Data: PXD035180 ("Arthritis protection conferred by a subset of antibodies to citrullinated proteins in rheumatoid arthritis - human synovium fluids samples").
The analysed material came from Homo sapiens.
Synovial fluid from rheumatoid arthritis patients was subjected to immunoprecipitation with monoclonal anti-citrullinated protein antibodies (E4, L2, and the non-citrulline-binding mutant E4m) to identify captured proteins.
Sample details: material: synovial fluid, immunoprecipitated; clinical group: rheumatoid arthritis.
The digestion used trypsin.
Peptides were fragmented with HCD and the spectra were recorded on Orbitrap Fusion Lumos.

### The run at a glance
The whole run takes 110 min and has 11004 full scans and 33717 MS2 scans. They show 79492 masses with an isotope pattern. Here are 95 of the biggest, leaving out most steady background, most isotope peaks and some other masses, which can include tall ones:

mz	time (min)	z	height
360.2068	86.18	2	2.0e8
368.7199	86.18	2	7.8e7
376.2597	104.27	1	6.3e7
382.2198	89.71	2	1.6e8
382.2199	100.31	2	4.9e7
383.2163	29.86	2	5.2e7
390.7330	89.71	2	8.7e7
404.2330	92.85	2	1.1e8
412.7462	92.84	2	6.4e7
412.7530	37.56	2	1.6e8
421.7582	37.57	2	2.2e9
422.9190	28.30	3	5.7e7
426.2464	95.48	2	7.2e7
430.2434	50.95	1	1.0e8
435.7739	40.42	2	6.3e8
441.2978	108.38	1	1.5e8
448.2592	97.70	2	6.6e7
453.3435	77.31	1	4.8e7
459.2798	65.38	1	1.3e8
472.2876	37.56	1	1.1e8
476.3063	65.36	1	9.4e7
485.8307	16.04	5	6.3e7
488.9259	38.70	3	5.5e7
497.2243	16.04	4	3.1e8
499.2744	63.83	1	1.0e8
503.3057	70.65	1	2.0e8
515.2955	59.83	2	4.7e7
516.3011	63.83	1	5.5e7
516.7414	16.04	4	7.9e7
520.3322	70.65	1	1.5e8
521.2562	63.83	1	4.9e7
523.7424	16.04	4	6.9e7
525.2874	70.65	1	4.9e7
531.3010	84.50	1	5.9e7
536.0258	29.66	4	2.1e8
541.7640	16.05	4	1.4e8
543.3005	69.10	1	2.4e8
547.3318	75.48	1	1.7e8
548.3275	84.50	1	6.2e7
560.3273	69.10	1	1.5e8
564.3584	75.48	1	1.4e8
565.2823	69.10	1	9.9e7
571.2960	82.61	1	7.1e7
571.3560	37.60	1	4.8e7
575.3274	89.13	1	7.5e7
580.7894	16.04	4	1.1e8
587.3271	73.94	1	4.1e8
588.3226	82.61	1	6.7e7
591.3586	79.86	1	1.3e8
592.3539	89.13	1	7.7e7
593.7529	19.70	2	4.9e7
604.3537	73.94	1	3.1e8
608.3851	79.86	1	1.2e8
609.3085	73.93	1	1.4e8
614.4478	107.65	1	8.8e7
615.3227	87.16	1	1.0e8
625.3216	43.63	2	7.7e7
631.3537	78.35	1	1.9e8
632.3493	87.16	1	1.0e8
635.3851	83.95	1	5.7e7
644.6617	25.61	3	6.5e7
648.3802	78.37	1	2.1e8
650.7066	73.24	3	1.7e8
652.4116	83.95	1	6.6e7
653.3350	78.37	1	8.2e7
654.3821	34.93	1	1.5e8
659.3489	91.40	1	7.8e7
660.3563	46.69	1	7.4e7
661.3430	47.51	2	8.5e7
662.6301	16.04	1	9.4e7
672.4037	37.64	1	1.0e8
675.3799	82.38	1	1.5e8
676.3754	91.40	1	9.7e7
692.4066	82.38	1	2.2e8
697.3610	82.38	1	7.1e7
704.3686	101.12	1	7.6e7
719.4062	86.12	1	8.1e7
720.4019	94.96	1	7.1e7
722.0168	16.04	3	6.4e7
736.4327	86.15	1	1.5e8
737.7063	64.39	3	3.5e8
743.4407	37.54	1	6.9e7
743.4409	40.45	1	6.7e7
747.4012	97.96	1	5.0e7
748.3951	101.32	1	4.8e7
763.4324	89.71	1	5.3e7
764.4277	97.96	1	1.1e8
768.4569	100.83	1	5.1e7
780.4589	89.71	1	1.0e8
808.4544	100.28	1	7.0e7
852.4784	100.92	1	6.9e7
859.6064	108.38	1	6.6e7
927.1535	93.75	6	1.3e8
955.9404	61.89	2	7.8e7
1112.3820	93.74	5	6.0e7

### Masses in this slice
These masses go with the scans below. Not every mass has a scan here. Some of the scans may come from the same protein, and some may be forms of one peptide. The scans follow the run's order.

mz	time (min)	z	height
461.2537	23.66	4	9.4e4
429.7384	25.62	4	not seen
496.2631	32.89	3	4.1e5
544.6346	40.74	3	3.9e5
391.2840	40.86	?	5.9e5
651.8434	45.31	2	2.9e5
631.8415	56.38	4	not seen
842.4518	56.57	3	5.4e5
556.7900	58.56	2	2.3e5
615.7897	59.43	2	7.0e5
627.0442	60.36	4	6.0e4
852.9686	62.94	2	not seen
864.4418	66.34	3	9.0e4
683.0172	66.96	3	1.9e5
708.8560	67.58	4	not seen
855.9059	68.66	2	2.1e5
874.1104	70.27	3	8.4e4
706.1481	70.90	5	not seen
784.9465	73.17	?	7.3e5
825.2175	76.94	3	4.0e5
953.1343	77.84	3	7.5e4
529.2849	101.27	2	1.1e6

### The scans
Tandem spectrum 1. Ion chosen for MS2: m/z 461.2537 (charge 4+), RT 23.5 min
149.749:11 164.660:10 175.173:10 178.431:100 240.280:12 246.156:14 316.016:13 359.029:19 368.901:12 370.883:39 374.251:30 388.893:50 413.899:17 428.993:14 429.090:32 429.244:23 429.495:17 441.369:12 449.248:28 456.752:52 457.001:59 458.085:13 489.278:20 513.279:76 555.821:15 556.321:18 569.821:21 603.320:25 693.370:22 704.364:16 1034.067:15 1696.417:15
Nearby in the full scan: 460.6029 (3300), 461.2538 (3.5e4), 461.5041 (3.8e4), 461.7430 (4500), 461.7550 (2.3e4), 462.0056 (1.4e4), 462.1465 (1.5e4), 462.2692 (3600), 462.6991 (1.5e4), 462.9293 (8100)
Candidate peptides:
1. ELRRQVDQLTNDKAR	very strong, 99%
Interpreted peaks:
149.749 11 ?
164.660 10 ?
175.173 10 ?
178.431 100 ?
240.280 12 ?
246.156 14 y2
316.016 13 ?
359.029 19 ?
368.901 12 ?
370.883 39 ?
374.251 30 y3
388.893 50 ?
413.899 17 b10(3+)
428.993 14 y14(4+)
429.090 32 ?
429.244 23 y14(4+) 13C
429.495 17 y14(4+) 13C2
441.369 12 ?
449.248 28 b7(2+)
456.752 52 parent-H2O(4+)
457.001 59 parent-NH3(4+)
458.085 13 ?
489.278 20 y4
513.279 76 b8(2+)
555.821 15 ?
556.321 18 ?
569.821 21 b9(2+)
603.320 25 y5
693.370 22 ?
704.364 16 y6
1034.067 15 ?
1696.417 15 ?

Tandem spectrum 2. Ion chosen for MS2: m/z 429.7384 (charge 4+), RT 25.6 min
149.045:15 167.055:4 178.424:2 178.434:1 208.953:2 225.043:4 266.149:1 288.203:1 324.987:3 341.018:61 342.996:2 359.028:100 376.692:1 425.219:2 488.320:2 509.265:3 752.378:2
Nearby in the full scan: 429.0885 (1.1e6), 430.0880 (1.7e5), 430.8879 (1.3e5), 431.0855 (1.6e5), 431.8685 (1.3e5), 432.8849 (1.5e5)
Candidate peptides:
1. TRQTHQPPAPNSLIR	strong, 90%
Interpreted peaks:
149.045 15 ?
167.055 4 ?
178.424 2 ?
178.434 1 ?
208.953 2 ?
225.043 4 ?
266.149 1 ?
288.203 1 y2
324.987 3 ?
341.018 61 ?
342.996 2 ?
359.028 100 ?
376.692 1 b6(2+)
425.219 2 b7(2+)
488.320 2 y4
509.265 3 b9(2+)
752.378 2 b6

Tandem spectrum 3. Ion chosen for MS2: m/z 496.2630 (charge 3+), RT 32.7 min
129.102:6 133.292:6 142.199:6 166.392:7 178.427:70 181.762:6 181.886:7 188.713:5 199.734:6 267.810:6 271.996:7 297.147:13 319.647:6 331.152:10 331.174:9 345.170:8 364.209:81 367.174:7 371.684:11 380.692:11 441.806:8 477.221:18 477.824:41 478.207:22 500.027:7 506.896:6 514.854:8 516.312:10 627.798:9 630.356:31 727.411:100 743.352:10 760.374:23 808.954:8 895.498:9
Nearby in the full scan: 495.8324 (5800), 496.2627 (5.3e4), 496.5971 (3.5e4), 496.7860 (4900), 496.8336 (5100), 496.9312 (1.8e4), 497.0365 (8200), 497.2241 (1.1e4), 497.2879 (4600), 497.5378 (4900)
Candidate peptides:
1. QTHQPPAPNS[+27.9949]LIR	strong, 85%
Interpreted peaks:
129.102 6 ?
133.292 6 ?
142.199 6 ?
166.392 7 ?
178.427 70 ?
181.762 6 ?
181.886 7 ?
188.713 5 ?
199.734 6 ?
267.810 6 ?
271.996 7 ?
297.147 13 ?
319.647 6 ?
331.152 10 ?
331.174 9 ?
345.170 8 b6(2+)
364.209 81 y6(2+)
367.174 7 b3
371.684 11 b7-H2O(2+)
380.692 11 b7(2+)
441.806 8 ?
477.221 18 b4-H2O
477.824 41 ?
478.207 22 b4-NH3
500.027 7 ?
506.896 6 ?
514.854 8 ?
516.312 10 y4
627.798 9 ?
630.356 31 y5
727.411 100 y6
743.352 10 b7-NH3
760.374 23 b7
808.954 8 ?
895.498 9 y8

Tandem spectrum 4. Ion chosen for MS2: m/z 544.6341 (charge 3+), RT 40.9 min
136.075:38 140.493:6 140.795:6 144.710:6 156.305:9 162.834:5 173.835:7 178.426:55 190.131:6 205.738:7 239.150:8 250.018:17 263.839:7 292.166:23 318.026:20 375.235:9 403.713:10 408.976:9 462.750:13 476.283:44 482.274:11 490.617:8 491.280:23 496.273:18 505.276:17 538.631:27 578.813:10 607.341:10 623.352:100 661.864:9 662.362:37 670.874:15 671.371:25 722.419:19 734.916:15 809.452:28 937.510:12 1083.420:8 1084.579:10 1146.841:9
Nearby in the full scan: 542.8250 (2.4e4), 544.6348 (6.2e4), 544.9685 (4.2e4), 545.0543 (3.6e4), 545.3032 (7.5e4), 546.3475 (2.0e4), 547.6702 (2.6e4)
Candidate peptides:
1. YKQKFQSVFTVTR	very strong, 99%
Interpreted peaks:
136.075 38 imm. Y
140.493 6 ?
140.795 6 ?
144.710 6 ?
156.305 9 ?
162.834 5 ?
173.835 7 ?
178.426 55 ?
190.131 6 ?
205.738 7 ?
239.150 8 ?
250.018 17 ?
263.839 7 ?
292.166 23 b2
318.026 20 ?
375.235 9 y3
403.713 10 b6-NH3(2+)
408.976 9 ?
462.750 13 ?
476.283 44 y4
482.274 11 ?
490.617 8 ?
491.280 23 ?
496.273 18 b8-H2O(2+)
505.276 17 b8(2+)
538.631 27 parent-H2O(3+)
578.813 10 b9(2+)
607.341 10 ?
623.352 100 y5
661.864 9 y11-H2O(2+)
662.362 37 y11-NH3(2+)
670.874 15 y11(2+)
671.371 25 ?
722.419 19 y6
734.916 15 y12(2+)
809.452 28 y7
937.510 12 y8
1083.420 8 ?
1084.579 10 y9
1146.841 9 ?

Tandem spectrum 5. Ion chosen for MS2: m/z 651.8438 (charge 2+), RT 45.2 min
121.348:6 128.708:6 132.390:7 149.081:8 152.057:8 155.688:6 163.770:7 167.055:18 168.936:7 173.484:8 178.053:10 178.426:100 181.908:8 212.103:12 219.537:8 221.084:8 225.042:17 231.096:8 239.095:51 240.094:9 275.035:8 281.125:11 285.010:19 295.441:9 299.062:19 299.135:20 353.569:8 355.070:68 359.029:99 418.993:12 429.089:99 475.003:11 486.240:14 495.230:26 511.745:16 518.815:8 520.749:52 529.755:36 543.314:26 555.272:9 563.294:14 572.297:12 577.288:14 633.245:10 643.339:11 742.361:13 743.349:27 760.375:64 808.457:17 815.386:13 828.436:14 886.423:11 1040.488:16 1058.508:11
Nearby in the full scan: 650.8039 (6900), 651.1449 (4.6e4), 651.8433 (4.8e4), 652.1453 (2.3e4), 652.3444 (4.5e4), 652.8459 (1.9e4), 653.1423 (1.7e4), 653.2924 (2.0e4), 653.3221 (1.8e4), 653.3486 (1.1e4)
Candidate peptides:
1. QTHQPPAPNSLI	moderate, 75%
Interpreted peaks:
121.348 6 ?
128.708 6 ?
132.390 7 ?
149.081 8 ?
152.057 8 ?
155.688 6 ?
163.770 7 ?
167.055 18 ?
168.936 7 ?
173.484 8 ?
178.053 10 ?
178.426 100 ?
181.908 8 ?
212.103 12 b2-H2O
219.537 8 ?
221.084 8 ?
225.042 17 ?
231.096 8 ?
239.095 51 ?
240.094 9 ?
275.035 8 ?
281.125 11 internal PNS-H2O
285.010 19 ?
295.441 9 ?
299.062 19 ?
299.135 20 internal PNS
353.569 8 ?
355.070 68 ?
359.029 99 ?
418.993 12 ?
429.089 99 ?
475.003 11 ?
486.240 14 b9(2+)
495.230 26 b4
511.745 16 ?
518.815 8 ?
520.749 52 b10-H2O(2+)
529.755 36 b10(2+)
543.314 26 y5
555.272 9 ?
563.294 14 ?
572.297 12 ?
577.288 14 b11-H2O(2+)
633.245 10 ?
643.339 11 ?
742.361 13 b7-H2O
743.349 27 b7-NH3
760.375 64 b7
808.457 17 y8
815.386 13 ?
828.436 14 ?
886.423 11 ?
1040.488 16 b10-H2O
1058.508 11 b10

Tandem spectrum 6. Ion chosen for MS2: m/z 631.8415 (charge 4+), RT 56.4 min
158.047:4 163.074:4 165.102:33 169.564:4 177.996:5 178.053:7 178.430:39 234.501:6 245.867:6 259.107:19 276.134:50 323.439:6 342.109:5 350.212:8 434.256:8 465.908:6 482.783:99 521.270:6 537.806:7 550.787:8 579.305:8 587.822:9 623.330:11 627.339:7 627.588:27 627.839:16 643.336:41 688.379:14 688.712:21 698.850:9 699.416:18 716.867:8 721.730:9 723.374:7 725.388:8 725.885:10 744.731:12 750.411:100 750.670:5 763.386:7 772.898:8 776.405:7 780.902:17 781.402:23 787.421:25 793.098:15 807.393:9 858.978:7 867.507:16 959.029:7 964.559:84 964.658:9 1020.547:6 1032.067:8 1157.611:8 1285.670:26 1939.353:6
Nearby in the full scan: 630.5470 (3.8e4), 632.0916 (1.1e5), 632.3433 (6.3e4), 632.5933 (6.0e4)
Candidate peptides:
1. FQSVFTVTRQTHQPPAPNSLIR	strong, 90%
Interpreted peaks:
158.047 4 ?
163.074 4 ?
165.102 33 ?
169.564 4 ?
177.996 5 ?
178.053 7 ?
178.430 39 ?
234.501 6 ?
245.867 6 ?
259.107 19 b2-NH3
276.134 50 b2
323.439 6 ?
342.109 5 ?
350.212 8 y6(2+)
434.256 8 y8(2+)
465.908 6 ?
482.783 99 y9(2+)
521.270 6 ?
537.806 7 y10-H2O(2+)
550.787 8 ?
579.305 8 ?
587.822 9 ?
623.330 11 ?
627.339 7 parent-H2O(4+)
627.588 27 parent-NH3(4+)
627.839 16 parent-NH3(4+) 13C
643.336 41 ?
688.379 14 y18(3+)
688.712 21 y18(3+) 13C
698.850 9 ?
699.416 18 y6
716.867 8 b12(2+)
721.730 9 ?
723.374 7 ?
725.388 8 ?
725.885 10 ?
744.731 12 ?
750.411 100 y20(3+)
750.670 5 ?
763.386 7 ?
772.898 8 ?
776.405 7 ?
780.902 17 b13(2+)
781.402 23 b13(2+) 13C
787.421 25 ?
793.098 15 y21(3+)
807.393 9 ?
858.978 7 ?
867.507 16 y8
959.029 7 ?
964.559 84 y9
964.658 9 ?
1020.547 6 ?
1032.067 8 y18(2+)
1157.611 8 ?
1285.670 26 ?
1939.353 6 ?

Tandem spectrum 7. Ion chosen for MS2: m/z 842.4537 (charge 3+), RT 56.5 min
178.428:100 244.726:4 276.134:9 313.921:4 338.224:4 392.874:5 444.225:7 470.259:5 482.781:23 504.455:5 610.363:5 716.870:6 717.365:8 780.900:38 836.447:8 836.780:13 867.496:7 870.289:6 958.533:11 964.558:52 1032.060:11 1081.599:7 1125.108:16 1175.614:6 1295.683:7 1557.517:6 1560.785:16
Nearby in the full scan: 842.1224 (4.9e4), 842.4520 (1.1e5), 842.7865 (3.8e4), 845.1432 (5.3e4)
Candidate peptides:
1. FQSVFTVTRQTHQPPAPNSLIR with an M+1 precursor	strong, 90%
Interpreted peaks:
178.428 100 ?
244.726 4 ?
276.134 9 b2
313.921 4 ?
338.224 4 ?
392.874 5 ?
444.225 7 b4-H2O
470.259 5 ?
482.781 23 y9(2+)
504.455 5 ?
610.363 5 ?
716.870 6 b12(2+)
717.365 8 ?
780.900 38 b13(2+)
836.447 8 parent-NH3(3+)
836.780 13 parent-NH3(3+) 13C
867.496 7 y8
870.289 6 ?
958.533 11 y17(2+)
964.558 52 y9
1032.060 11 y18(2+)
1081.599 7 y19(2+)
1125.108 16 y20(2+)
1175.614 6 b21(2+)
1295.683 7 b11
1557.517 6 ?
1560.785 16 b13

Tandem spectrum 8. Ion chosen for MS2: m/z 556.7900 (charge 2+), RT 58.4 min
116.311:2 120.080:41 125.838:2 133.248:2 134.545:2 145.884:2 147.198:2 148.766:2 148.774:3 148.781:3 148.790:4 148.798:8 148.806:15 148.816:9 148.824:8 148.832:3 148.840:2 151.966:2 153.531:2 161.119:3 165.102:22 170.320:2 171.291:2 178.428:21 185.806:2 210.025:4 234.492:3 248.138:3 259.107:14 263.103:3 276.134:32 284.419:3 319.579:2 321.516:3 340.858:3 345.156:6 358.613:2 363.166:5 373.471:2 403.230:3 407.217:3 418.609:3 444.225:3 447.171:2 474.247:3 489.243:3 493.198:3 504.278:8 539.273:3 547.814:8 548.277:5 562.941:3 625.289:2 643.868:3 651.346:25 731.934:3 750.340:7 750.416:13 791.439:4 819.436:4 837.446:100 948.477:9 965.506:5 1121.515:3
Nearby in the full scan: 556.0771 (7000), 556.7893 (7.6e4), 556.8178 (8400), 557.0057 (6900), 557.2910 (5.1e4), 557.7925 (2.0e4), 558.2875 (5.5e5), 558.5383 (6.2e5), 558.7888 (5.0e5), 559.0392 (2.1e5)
Candidate peptides:
1. FQSVFTVT[+27.9949]R	strong, 85%
Interpreted peaks:
116.311 2 ?
120.080 41 imm. F
125.838 2 ?
133.248 2 ?
134.545 2 ?
145.884 2 ?
147.198 2 ?
148.766 2 ?
148.774 3 ?
148.781 3 ?
148.790 4 ?
148.798 8 ?
148.806 15 ?
148.816 9 ?
148.824 8 ?
148.832 3 ?
148.840 2 ?
151.966 2 ?
153.531 2 ?
161.119 3 ?
165.102 22 ?
170.320 2 ?
171.291 2 ?
178.428 21 ?
185.806 2 ?
210.025 4 ?
234.492 3 ?
248.138 3 a2
259.107 14 b2-NH3
263.103 3 ?
276.134 32 b2
284.419 3 ?
319.579 2 ?
321.516 3 ?
340.858 3 ?
345.156 6 b3-H2O
358.613 2 ?
363.166 5 b3
373.471 2 ?
403.230 3 y3
407.217 3 ?
418.609 3 ?
444.225 3 b4-H2O
447.171 2 ?
474.247 3 y8-H2O(2+)
489.243 3 ?
493.198 3 ?
504.278 8 y4
539.273 3 ?
547.814 8 ?
548.277 5 parent-NH3(2+)
562.941 3 ?
625.289 2 ?
643.868 3 ?
651.346 25 y5
731.934 3 ?
750.340 7 ?
750.416 13 y6
791.439 4 ?
819.436 4 y7-H2O
837.446 100 y7
948.477 9 y8-NH3
965.506 5 y8
1121.515 3 ?

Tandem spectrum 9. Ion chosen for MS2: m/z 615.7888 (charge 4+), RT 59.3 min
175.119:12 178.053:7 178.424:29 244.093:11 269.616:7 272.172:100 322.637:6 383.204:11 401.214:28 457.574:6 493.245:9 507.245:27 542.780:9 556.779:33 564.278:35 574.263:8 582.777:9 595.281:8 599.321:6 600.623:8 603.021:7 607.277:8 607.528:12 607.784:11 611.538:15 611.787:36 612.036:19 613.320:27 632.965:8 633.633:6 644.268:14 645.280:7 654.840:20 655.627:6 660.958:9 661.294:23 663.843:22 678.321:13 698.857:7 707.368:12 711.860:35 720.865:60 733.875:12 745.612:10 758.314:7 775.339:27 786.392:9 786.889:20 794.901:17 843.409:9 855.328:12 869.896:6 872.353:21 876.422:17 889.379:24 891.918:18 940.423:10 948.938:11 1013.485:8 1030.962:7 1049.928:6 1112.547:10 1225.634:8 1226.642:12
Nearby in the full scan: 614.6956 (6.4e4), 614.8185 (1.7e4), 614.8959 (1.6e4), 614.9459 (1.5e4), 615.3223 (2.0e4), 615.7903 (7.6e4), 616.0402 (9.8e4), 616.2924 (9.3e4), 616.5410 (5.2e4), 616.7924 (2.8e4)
Candidate peptides:
1. DQTIRFDHVITNMNN[-17.0265]NYEPR	moderate, 65%
2. DQTIRFDHVITNMNNN[-17.0265]YEPR	very weak, 10%
Interpreted peaks under the best match:
175.119 12 y1
178.053 7 ?
178.424 29 ?
244.093 11 b2
269.616 7 ?
272.172 100 y2
322.637 6 ?
383.204 11 y3-H2O
401.214 28 y3
457.574 6 ?
493.245 9 ?
507.245 27 b8(2+)
542.780 9 ?
556.779 33 b9(2+)
564.278 35 y4
574.263 8 ?
582.777 9 ?
595.281 8 ?
599.321 6 ?
600.623 8 ?
603.021 7 ?
607.277 8 ?
607.528 12 ?
607.784 11 ?
611.538 15 parent-NH3(4+)
611.787 36 parent-NH3(4+) 13C
612.036 19 parent-NH3(4+) 13C2
613.320 27 b10(2+)
632.965 8 b16(3+)
633.633 6 ?
644.268 14 ?
645.280 7 ?
654.840 20 b11-H2O(2+)
655.627 6 ?
660.958 9 ?
661.294 23 y5-NH3
663.843 22 b11(2+)
678.321 13 y5
698.857 7 ?
707.368 12 ?
711.860 35 b12-H2O(2+)
720.865 60 b12(2+)
733.875 12 ?
745.612 10 ?
758.314 7 y6-NH3
775.339 27 y6
786.392 9 b13(2+)
786.889 20 ?
794.901 17 ?
843.409 9 b14(2+)
855.328 12 ?
869.896 6 ?
872.353 21 y7-NH3
876.422 17 b7
889.379 24 y7
891.918 18 b15(2+)
940.423 10 b16-NH3(2+)
948.938 11 b16(2+)
1013.485 8 b8
1030.962 7 ?
1049.928 6 ?
1112.547 10 b9
1225.634 8 b10
1226.642 12 b10 13C

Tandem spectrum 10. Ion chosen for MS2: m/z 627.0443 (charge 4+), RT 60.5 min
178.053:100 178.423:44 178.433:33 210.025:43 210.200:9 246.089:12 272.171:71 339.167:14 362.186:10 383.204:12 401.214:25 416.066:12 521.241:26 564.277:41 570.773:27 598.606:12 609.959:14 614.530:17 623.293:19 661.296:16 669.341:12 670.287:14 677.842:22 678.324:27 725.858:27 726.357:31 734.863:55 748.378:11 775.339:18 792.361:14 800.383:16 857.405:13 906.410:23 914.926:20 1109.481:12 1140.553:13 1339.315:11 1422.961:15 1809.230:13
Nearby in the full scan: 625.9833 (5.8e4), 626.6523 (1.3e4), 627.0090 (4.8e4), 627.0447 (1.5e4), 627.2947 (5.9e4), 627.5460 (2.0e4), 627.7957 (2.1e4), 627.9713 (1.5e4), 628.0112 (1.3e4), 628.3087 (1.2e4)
Candidate peptides:
1. DQT[+27.9949]IRFDHVITNMNNNYEPR	weak, 55%
2. [+27.9949]-DQTIRFDHVITNMNNNYEPR	very weak, 25%
Interpreted peaks under the best match:
178.053 100 ?
178.423 44 ?
178.433 33 ?
210.025 43 ?
210.200 9 ?
246.089 12 internal NM
272.171 71 y2
339.167 14 ?
362.186 10 ?
383.204 12 y3-H2O
401.214 25 y3
416.066 12 ?
521.241 26 b8(2+)
564.277 41 y4
570.773 27 b9(2+)
598.606 12 ?
609.959 14 b15(3+)
614.530 17 ?
623.293 19 ?
661.296 16 y5-NH3
669.341 12 ?
670.287 14 ?
677.842 22 b11(2+)
678.324 27 y5
725.858 27 b12-H2O(2+)
726.357 31 b12-NH3(2+)
734.863 55 b12(2+)
748.378 11 ?
775.339 18 y6-NH3
792.361 14 y6
800.383 16 b13(2+)
857.405 13 b14(2+)
906.410 23 y7
914.926 20 ?
1109.481 12 ?
1140.553 13 b9
1339.315 11 ?
1422.961 15 ?
1809.230 13 ?

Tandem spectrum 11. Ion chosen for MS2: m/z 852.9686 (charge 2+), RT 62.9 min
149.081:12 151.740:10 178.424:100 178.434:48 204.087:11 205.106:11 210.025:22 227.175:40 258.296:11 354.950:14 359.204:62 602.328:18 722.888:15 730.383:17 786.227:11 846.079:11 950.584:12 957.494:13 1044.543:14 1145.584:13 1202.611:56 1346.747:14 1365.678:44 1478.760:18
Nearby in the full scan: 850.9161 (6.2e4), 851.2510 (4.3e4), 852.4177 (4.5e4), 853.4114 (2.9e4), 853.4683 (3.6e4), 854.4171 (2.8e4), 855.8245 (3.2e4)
Candidate peptides:
1. LLIYSASNLQSGVPSR	very strong, 99%
Interpreted peaks:
149.081 12 ?
151.740 10 ?
178.424 100 ?
178.434 48 ?
204.087 11 ?
205.106 11 ?
210.025 22 ?
227.175 40 b2
258.296 11 ?
354.950 14 ?
359.204 62 y3
602.328 18 y6
722.888 15 ?
730.383 17 y7
786.227 11 ?
846.079 11 ?
950.584 12 ?
957.494 13 ?
1044.543 14 y10
1145.584 13 ?
1202.611 56 y12
1346.747 14 ?
1365.678 44 y13
1478.760 18 y14

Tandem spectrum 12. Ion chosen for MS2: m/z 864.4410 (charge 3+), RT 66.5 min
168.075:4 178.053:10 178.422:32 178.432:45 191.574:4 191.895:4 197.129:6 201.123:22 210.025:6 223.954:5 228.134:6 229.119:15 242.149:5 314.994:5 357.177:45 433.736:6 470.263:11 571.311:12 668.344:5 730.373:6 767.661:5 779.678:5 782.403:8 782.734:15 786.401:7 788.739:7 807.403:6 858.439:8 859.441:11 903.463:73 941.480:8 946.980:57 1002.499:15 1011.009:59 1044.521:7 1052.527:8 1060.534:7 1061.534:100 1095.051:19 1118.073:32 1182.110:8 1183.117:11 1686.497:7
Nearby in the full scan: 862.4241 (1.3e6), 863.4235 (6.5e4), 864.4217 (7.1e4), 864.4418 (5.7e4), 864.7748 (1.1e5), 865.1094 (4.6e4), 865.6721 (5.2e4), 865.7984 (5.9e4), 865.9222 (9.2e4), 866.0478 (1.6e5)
Candidate peptides:
1. DIQLTQSPSSLSASVGDRVTITC[+57.0215]R	strong, 90%
Interpreted peaks:
168.075 4 ?
178.053 10 ?
178.422 32 ?
178.432 45 ?
191.574 4 ?
191.895 4 ?
197.129 6 ?
201.123 22 a2
210.025 6 ?
223.954 5 ?
228.134 6 ?
229.119 15 b2
242.149 5 internal IQ
314.994 5 ?
357.177 45 b3
433.736 6 ?
470.263 11 b4
571.311 12 b5
668.344 5 ?
730.373 6 ?
767.661 5 ?
779.678 5 ?
782.403 8 ?
782.734 15 ?
786.401 7 b7
788.739 7 ?
807.403 6 ?
858.439 8 parent-H2O(3+)
859.441 11 ?
903.463 73 y17(2+)
941.480 8 ?
946.980 57 y18(2+)
1002.499 15 ?
1011.009 59 y19(2+)
1044.521 7 ?
1052.527 8 y20-H2O(2+)
1060.534 7 ?
1061.534 100 y20(2+)
1095.051 19 ?
1118.073 32 y21(2+)
1182.110 8 y22(2+)
1183.117 11 ?
1686.497 7 ?

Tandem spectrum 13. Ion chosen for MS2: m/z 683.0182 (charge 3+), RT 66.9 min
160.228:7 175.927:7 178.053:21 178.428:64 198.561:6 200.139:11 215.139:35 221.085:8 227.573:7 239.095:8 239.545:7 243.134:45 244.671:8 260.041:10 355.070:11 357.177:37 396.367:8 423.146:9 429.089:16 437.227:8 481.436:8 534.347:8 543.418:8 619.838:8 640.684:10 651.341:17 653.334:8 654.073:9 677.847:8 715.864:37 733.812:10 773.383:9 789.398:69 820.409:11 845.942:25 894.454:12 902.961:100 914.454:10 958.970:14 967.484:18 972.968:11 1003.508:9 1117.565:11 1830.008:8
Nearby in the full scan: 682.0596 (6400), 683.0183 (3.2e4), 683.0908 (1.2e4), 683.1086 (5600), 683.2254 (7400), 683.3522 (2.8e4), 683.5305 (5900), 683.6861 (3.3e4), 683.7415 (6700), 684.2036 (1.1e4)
Candidate peptides:
1. LENLFEALNNKNC[+57.0215]QALR	very strong, 99%
Interpreted peaks:
160.228 7 ?
175.927 7 ?
178.053 21 ?
178.428 64 ?
198.561 6 ?
200.139 11 ?
215.139 35 a2
221.085 8 ?
227.573 7 ?
239.095 8 ?
239.545 7 ?
243.134 45 b2
244.671 8 ?
260.041 10 ?
355.070 11 ?
357.177 37 b3
396.367 8 ?
423.146 9 ?
429.089 16 ?
437.227 8 ?
481.436 8 ?
534.347 8 ?
543.418 8 ?
619.838 8 ?
640.684 10 ?
651.341 17 y11(2+)
653.334 8 ?
654.073 9 ?
677.847 8 ?
715.864 37 y12(2+)
733.812 10 ?
773.383 9 ?
789.398 69 y13(2+)
820.409 11 ?
845.942 25 y14(2+)
894.454 12 y15-NH3(2+)
902.961 100 y15(2+)
914.454 10 ?
958.970 14 y16-NH3(2+)
967.484 18 y16(2+)
972.968 11 ?
1003.508 9 y8
1117.565 11 y9
1830.008 8 ?

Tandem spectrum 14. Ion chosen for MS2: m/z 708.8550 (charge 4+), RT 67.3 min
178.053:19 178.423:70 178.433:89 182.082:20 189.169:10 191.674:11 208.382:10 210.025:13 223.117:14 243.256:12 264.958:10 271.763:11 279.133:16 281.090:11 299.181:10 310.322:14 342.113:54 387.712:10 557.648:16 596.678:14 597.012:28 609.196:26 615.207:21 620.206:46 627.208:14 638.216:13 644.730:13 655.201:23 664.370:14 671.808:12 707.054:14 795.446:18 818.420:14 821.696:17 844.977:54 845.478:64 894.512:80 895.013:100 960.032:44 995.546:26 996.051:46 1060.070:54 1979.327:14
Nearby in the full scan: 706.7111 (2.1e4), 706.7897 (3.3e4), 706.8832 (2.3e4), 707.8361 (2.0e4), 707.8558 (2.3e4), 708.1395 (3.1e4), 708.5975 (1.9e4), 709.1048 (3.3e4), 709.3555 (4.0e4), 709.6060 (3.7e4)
Candidate peptides:
1. TIDRLAGKPTHVNVSVVMAEVDGTC[+57.0215]Y	strong, 90%
Interpreted peaks:
178.053 19 ?
178.423 70 ?
178.433 89 ?
182.082 20 y1
189.169 10 ?
191.674 11 ?
208.382 10 ?
210.025 13 ?
223.117 14 ?
243.256 12 ?
264.958 10 ?
271.763 11 ?
279.133 16 ?
281.090 11 ?
299.181 10 ?
310.322 14 ?
342.113 54 y2
387.712 10 ?
557.648 16 ?
596.678 14 b17(3+)
597.012 28 b17(3+) 13C
609.196 26 ?
615.207 21 y5
620.206 46 ?
627.208 14 ?
638.216 13 ?
644.730 13 ?
655.201 23 ?
664.370 14 ?
671.808 12 ?
707.054 14 b20(3+)
795.446 18 b15(2+)
818.420 14 ?
821.696 17 ?
844.977 54 b16(2+)
845.478 64 b16(2+) 13C
894.512 80 b17(2+)
895.013 100 b17(2+) 13C
960.032 44 b18(2+)
995.546 26 b19(2+)
996.051 46 b19(2+) 13C
1060.070 54 b20(2+)
1979.327 14 ?

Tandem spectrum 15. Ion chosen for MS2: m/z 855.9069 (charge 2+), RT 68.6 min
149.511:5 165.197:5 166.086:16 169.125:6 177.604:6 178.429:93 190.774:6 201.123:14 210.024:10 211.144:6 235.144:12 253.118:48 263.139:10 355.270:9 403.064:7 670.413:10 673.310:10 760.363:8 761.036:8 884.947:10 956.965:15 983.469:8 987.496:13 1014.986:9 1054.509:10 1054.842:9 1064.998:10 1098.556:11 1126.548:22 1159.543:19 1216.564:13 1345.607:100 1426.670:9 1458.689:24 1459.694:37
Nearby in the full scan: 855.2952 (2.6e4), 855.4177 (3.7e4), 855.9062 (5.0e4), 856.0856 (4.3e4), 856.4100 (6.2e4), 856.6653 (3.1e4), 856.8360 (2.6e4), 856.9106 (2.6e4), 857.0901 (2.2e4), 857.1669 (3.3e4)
Candidate peptides:
1. KLISEVDSDGDGEISF	very strong, 99%
Interpreted peaks:
149.511 5 ?
165.197 5 ?
166.086 16 y1
169.125 6 ?
177.604 6 ?
178.429 93 ?
190.774 6 ?
201.123 14 internal IS
210.024 10 ?
211.144 6 ?
235.144 12 ?
253.118 48 y2
263.139 10 ?
355.270 9 b3
403.064 7 ?
670.413 10 b6
673.310 10 b13(2+)
760.363 8 ?
761.036 8 ?
884.947 10 ?
956.965 15 ?
983.469 8 ?
987.496 13 b9
1014.986 9 ?
1054.509 10 ?
1054.842 9 ?
1064.998 10 ?
1098.556 11 ?
1126.548 22 ?
1159.543 19 b11
1216.564 13 b12
1345.607 100 b13
1426.670 9 ?
1458.689 24 b14
1459.694 37 b14 13C

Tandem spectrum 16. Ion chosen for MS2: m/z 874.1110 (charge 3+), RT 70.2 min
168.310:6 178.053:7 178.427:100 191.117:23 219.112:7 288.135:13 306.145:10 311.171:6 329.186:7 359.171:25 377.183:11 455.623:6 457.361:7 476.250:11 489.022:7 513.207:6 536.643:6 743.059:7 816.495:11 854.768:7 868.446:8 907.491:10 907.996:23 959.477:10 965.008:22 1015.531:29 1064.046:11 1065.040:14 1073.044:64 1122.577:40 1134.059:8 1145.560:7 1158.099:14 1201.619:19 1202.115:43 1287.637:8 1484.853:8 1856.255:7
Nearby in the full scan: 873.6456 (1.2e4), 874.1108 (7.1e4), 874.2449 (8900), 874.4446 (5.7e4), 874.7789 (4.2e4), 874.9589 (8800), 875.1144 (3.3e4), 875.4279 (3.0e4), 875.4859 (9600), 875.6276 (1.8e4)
Candidate peptides:
1. AFSAVDTDGNGTINAQELGAALKATGK	strong, 90%
Interpreted peaks:
168.310 6 ?
178.053 7 ?
178.427 100 ?
191.117 23 a2
219.112 7 b2
288.135 13 b3-H2O
306.145 10 b3
311.171 6 ?
329.186 7 ?
359.171 25 b4-H2O
377.183 11 b4
455.623 6 ?
457.361 7 ?
476.250 11 b5
489.022 7 ?
513.207 6 ?
536.643 6 ?
743.059 7 ?
816.495 11 y9
854.768 7 ?
868.446 8 parent-NH3(3+)
907.491 10 y19(2+)
907.996 23 ?
959.477 10 ?
965.008 22 y20(2+)
1015.531 29 y21(2+)
1064.046 11 y22-H2O(2+)
1065.040 14 ?
1073.044 64 y22(2+)
1122.577 40 y23(2+)
1134.059 8 ?
1145.560 7 ?
1158.099 14 y24(2+)
1201.619 19 y25(2+)
1202.115 43 y25(2+) 13C
1287.637 8 ?
1484.853 8 y15
1856.255 7 ?

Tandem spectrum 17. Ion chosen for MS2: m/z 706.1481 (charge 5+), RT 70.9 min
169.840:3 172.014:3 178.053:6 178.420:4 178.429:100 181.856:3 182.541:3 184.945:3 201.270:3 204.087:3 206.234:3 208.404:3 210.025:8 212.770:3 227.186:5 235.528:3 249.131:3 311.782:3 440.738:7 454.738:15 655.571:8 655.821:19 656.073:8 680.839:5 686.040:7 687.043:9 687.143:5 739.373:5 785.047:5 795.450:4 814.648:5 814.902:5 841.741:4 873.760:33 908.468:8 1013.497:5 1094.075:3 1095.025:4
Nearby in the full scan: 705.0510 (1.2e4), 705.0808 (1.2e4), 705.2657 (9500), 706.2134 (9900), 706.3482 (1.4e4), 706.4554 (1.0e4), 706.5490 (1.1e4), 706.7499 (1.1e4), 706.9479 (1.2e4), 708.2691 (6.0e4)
Candidate peptides:
1. SGKFTC[+57.0215]KVPGLYYFTYHASSRGNLC[+57.0215]VNLMR	weak, 60%
Interpreted peaks:
169.840 3 ?
172.014 3 ?
178.053 6 ?
178.420 4 ?
178.429 100 ?
181.856 3 ?
182.541 3 ?
184.945 3 ?
201.270 3 ?
204.087 3 ?
206.234 3 ?
208.404 3 ?
210.025 8 ?
212.770 3 ?
227.186 5 ?
235.528 3 ?
249.131 3 ?
311.782 3 ?
440.738 7 ?
454.738 15 b8(2+)
655.571 8 ?
655.821 19 ?
656.073 8 ?
680.839 5 ?
686.040 7 ?
687.043 9 ?
687.143 5 ?
739.373 5 y13(2+)
785.047 5 ?
795.450 4 ?
814.648 5 ?
814.902 5 ?
841.741 4 ?
873.760 33 y22(3+)
908.468 8 b8
1013.497 5 y17(2+)
1094.075 3 ?
1095.025 4 y18(2+)

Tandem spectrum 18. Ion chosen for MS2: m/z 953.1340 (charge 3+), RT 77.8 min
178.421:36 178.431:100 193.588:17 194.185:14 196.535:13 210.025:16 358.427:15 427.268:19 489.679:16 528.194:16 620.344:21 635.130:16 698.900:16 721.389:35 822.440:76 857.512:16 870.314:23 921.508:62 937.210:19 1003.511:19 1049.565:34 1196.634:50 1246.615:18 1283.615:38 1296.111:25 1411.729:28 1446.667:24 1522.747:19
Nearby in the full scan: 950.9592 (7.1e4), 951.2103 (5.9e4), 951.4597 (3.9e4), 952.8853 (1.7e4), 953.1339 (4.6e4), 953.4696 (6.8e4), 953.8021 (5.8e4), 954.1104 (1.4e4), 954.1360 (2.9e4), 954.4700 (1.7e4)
Candidate peptides:
1. AQKVVTFC[+57.0215]DYAYNTFQVTTGGM[+15.9949]VLK	strong, 90%
Interpreted peaks:
178.421 36 ?
178.431 100 ?
193.588 17 ?
194.185 14 ?
196.535 13 ?
210.025 16 ?
358.427 15 ?
427.268 19 b4
489.679 16 ?
528.194 16 ?
620.344 21 y6
635.130 16 ?
698.900 16 ?
721.389 35 y7
822.440 76 y8
857.512 16 y9-CH4SO
870.314 23 ?
921.508 62 y9
937.210 19 ?
1003.511 19 ?
1049.565 34 y10
1196.634 50 y11
1246.615 18 ?
1283.615 38 b11
1296.111 25 ?
1411.729 28 y13
1446.667 24 b12
1522.747 19 ?

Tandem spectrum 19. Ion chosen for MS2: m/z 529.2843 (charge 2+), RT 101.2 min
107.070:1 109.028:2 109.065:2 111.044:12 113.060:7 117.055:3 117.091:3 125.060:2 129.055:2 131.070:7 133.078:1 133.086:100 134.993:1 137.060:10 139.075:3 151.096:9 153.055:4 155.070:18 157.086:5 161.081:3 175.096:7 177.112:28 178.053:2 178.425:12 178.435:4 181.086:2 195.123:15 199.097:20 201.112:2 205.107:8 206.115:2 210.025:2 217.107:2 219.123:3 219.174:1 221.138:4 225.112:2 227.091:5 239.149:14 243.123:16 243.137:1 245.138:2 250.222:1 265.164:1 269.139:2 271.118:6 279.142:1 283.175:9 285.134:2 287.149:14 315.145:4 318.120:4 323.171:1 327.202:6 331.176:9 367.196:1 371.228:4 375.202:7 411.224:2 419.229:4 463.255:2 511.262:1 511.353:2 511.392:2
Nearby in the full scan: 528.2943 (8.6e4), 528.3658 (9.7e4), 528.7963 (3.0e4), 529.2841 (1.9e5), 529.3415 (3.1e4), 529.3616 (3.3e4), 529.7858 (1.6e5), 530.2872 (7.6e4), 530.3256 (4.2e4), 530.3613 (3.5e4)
Candidate peptides: no confident match

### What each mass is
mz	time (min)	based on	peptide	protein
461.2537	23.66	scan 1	ELRRQVDQLTNDKAR	VIM
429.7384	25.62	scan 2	TRQTHQPPAPNSLIR	C1QC
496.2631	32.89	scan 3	QTHQPPAPNS[+27.9949]LIR	C1QC
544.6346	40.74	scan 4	YKQKFQSVFTVTR	C1QC
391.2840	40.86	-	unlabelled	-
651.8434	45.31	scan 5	QTHQPPAPNSLI (uncertain)	C1QC, if the peptide is right
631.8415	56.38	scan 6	FQSVFTVTRQTHQPPAPNSLIR	C1QC
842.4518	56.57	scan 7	FQSVFTVTRQTHQPPAPNSLIR with an M+1 precursor	C1QC
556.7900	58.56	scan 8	FQSVFTVT[+27.9949]R	C1QC
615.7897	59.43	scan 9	DQTIRFDHVITNMNN[-17.0265]NYEPR (uncertain)	C1QB, if the peptide is right
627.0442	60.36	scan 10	DQT[+27.9949]IRFDHVITNMNNNYEPR (uncertain)	C1QB, if the peptide is right
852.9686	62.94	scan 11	LLIYSASNLQSGVPSR	IGKV1-37
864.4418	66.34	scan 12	DIQLTQSPSSLSASVGDRVTITC[+57.0215]R	IGKV1-37
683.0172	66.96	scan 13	LENLFEALNNKNC[+57.0215]QALR	CASP14, a contaminant
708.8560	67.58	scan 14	TIDRLAGKPTHVNVSVVMAEVDGTC[+57.0215]Y	IGHA1
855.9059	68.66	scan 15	KLISEVDSDGDGEISF	CALML5, a contaminant
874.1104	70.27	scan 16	AFSAVDTDGNGTINAQELGAALKATGK	CALML5, a contaminant
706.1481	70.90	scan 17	SGKFTC[+57.0215]KVPGLYYFTYHASSRGNLC[+57.0215]VNLMR (uncertain)	C1QB, if the peptide is right
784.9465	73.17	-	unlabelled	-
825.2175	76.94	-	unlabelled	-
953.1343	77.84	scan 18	AQKVVTFC[+57.0215]DYAYNTFQVTTGGM[+15.9949]VLK	C1QB
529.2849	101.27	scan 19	unlabelled	-

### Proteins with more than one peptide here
- Scans 2, 3, 4, 6, 7 and 8: 5 peptides of Complement C1q subcomponent subunit C (C1QC, P02747). These scans cover residues 114-139 of its 245 residues. Scan 5 may belong here too.
- Scans 11 and 12: 2 peptides of Probable non-functional immunoglobulinn kappa variable 1-37 (IGKV1-37, A0A075B6S9). These scans cover residues 23-46 and 68-83 of its 117 residues.
- Scans 15 and 16: 2 peptides of Calmodulin-like protein 5 (CALML5, Q9NZT1), a common contaminant. These scans cover residues 16-42 and 51-66 of its 146 residues.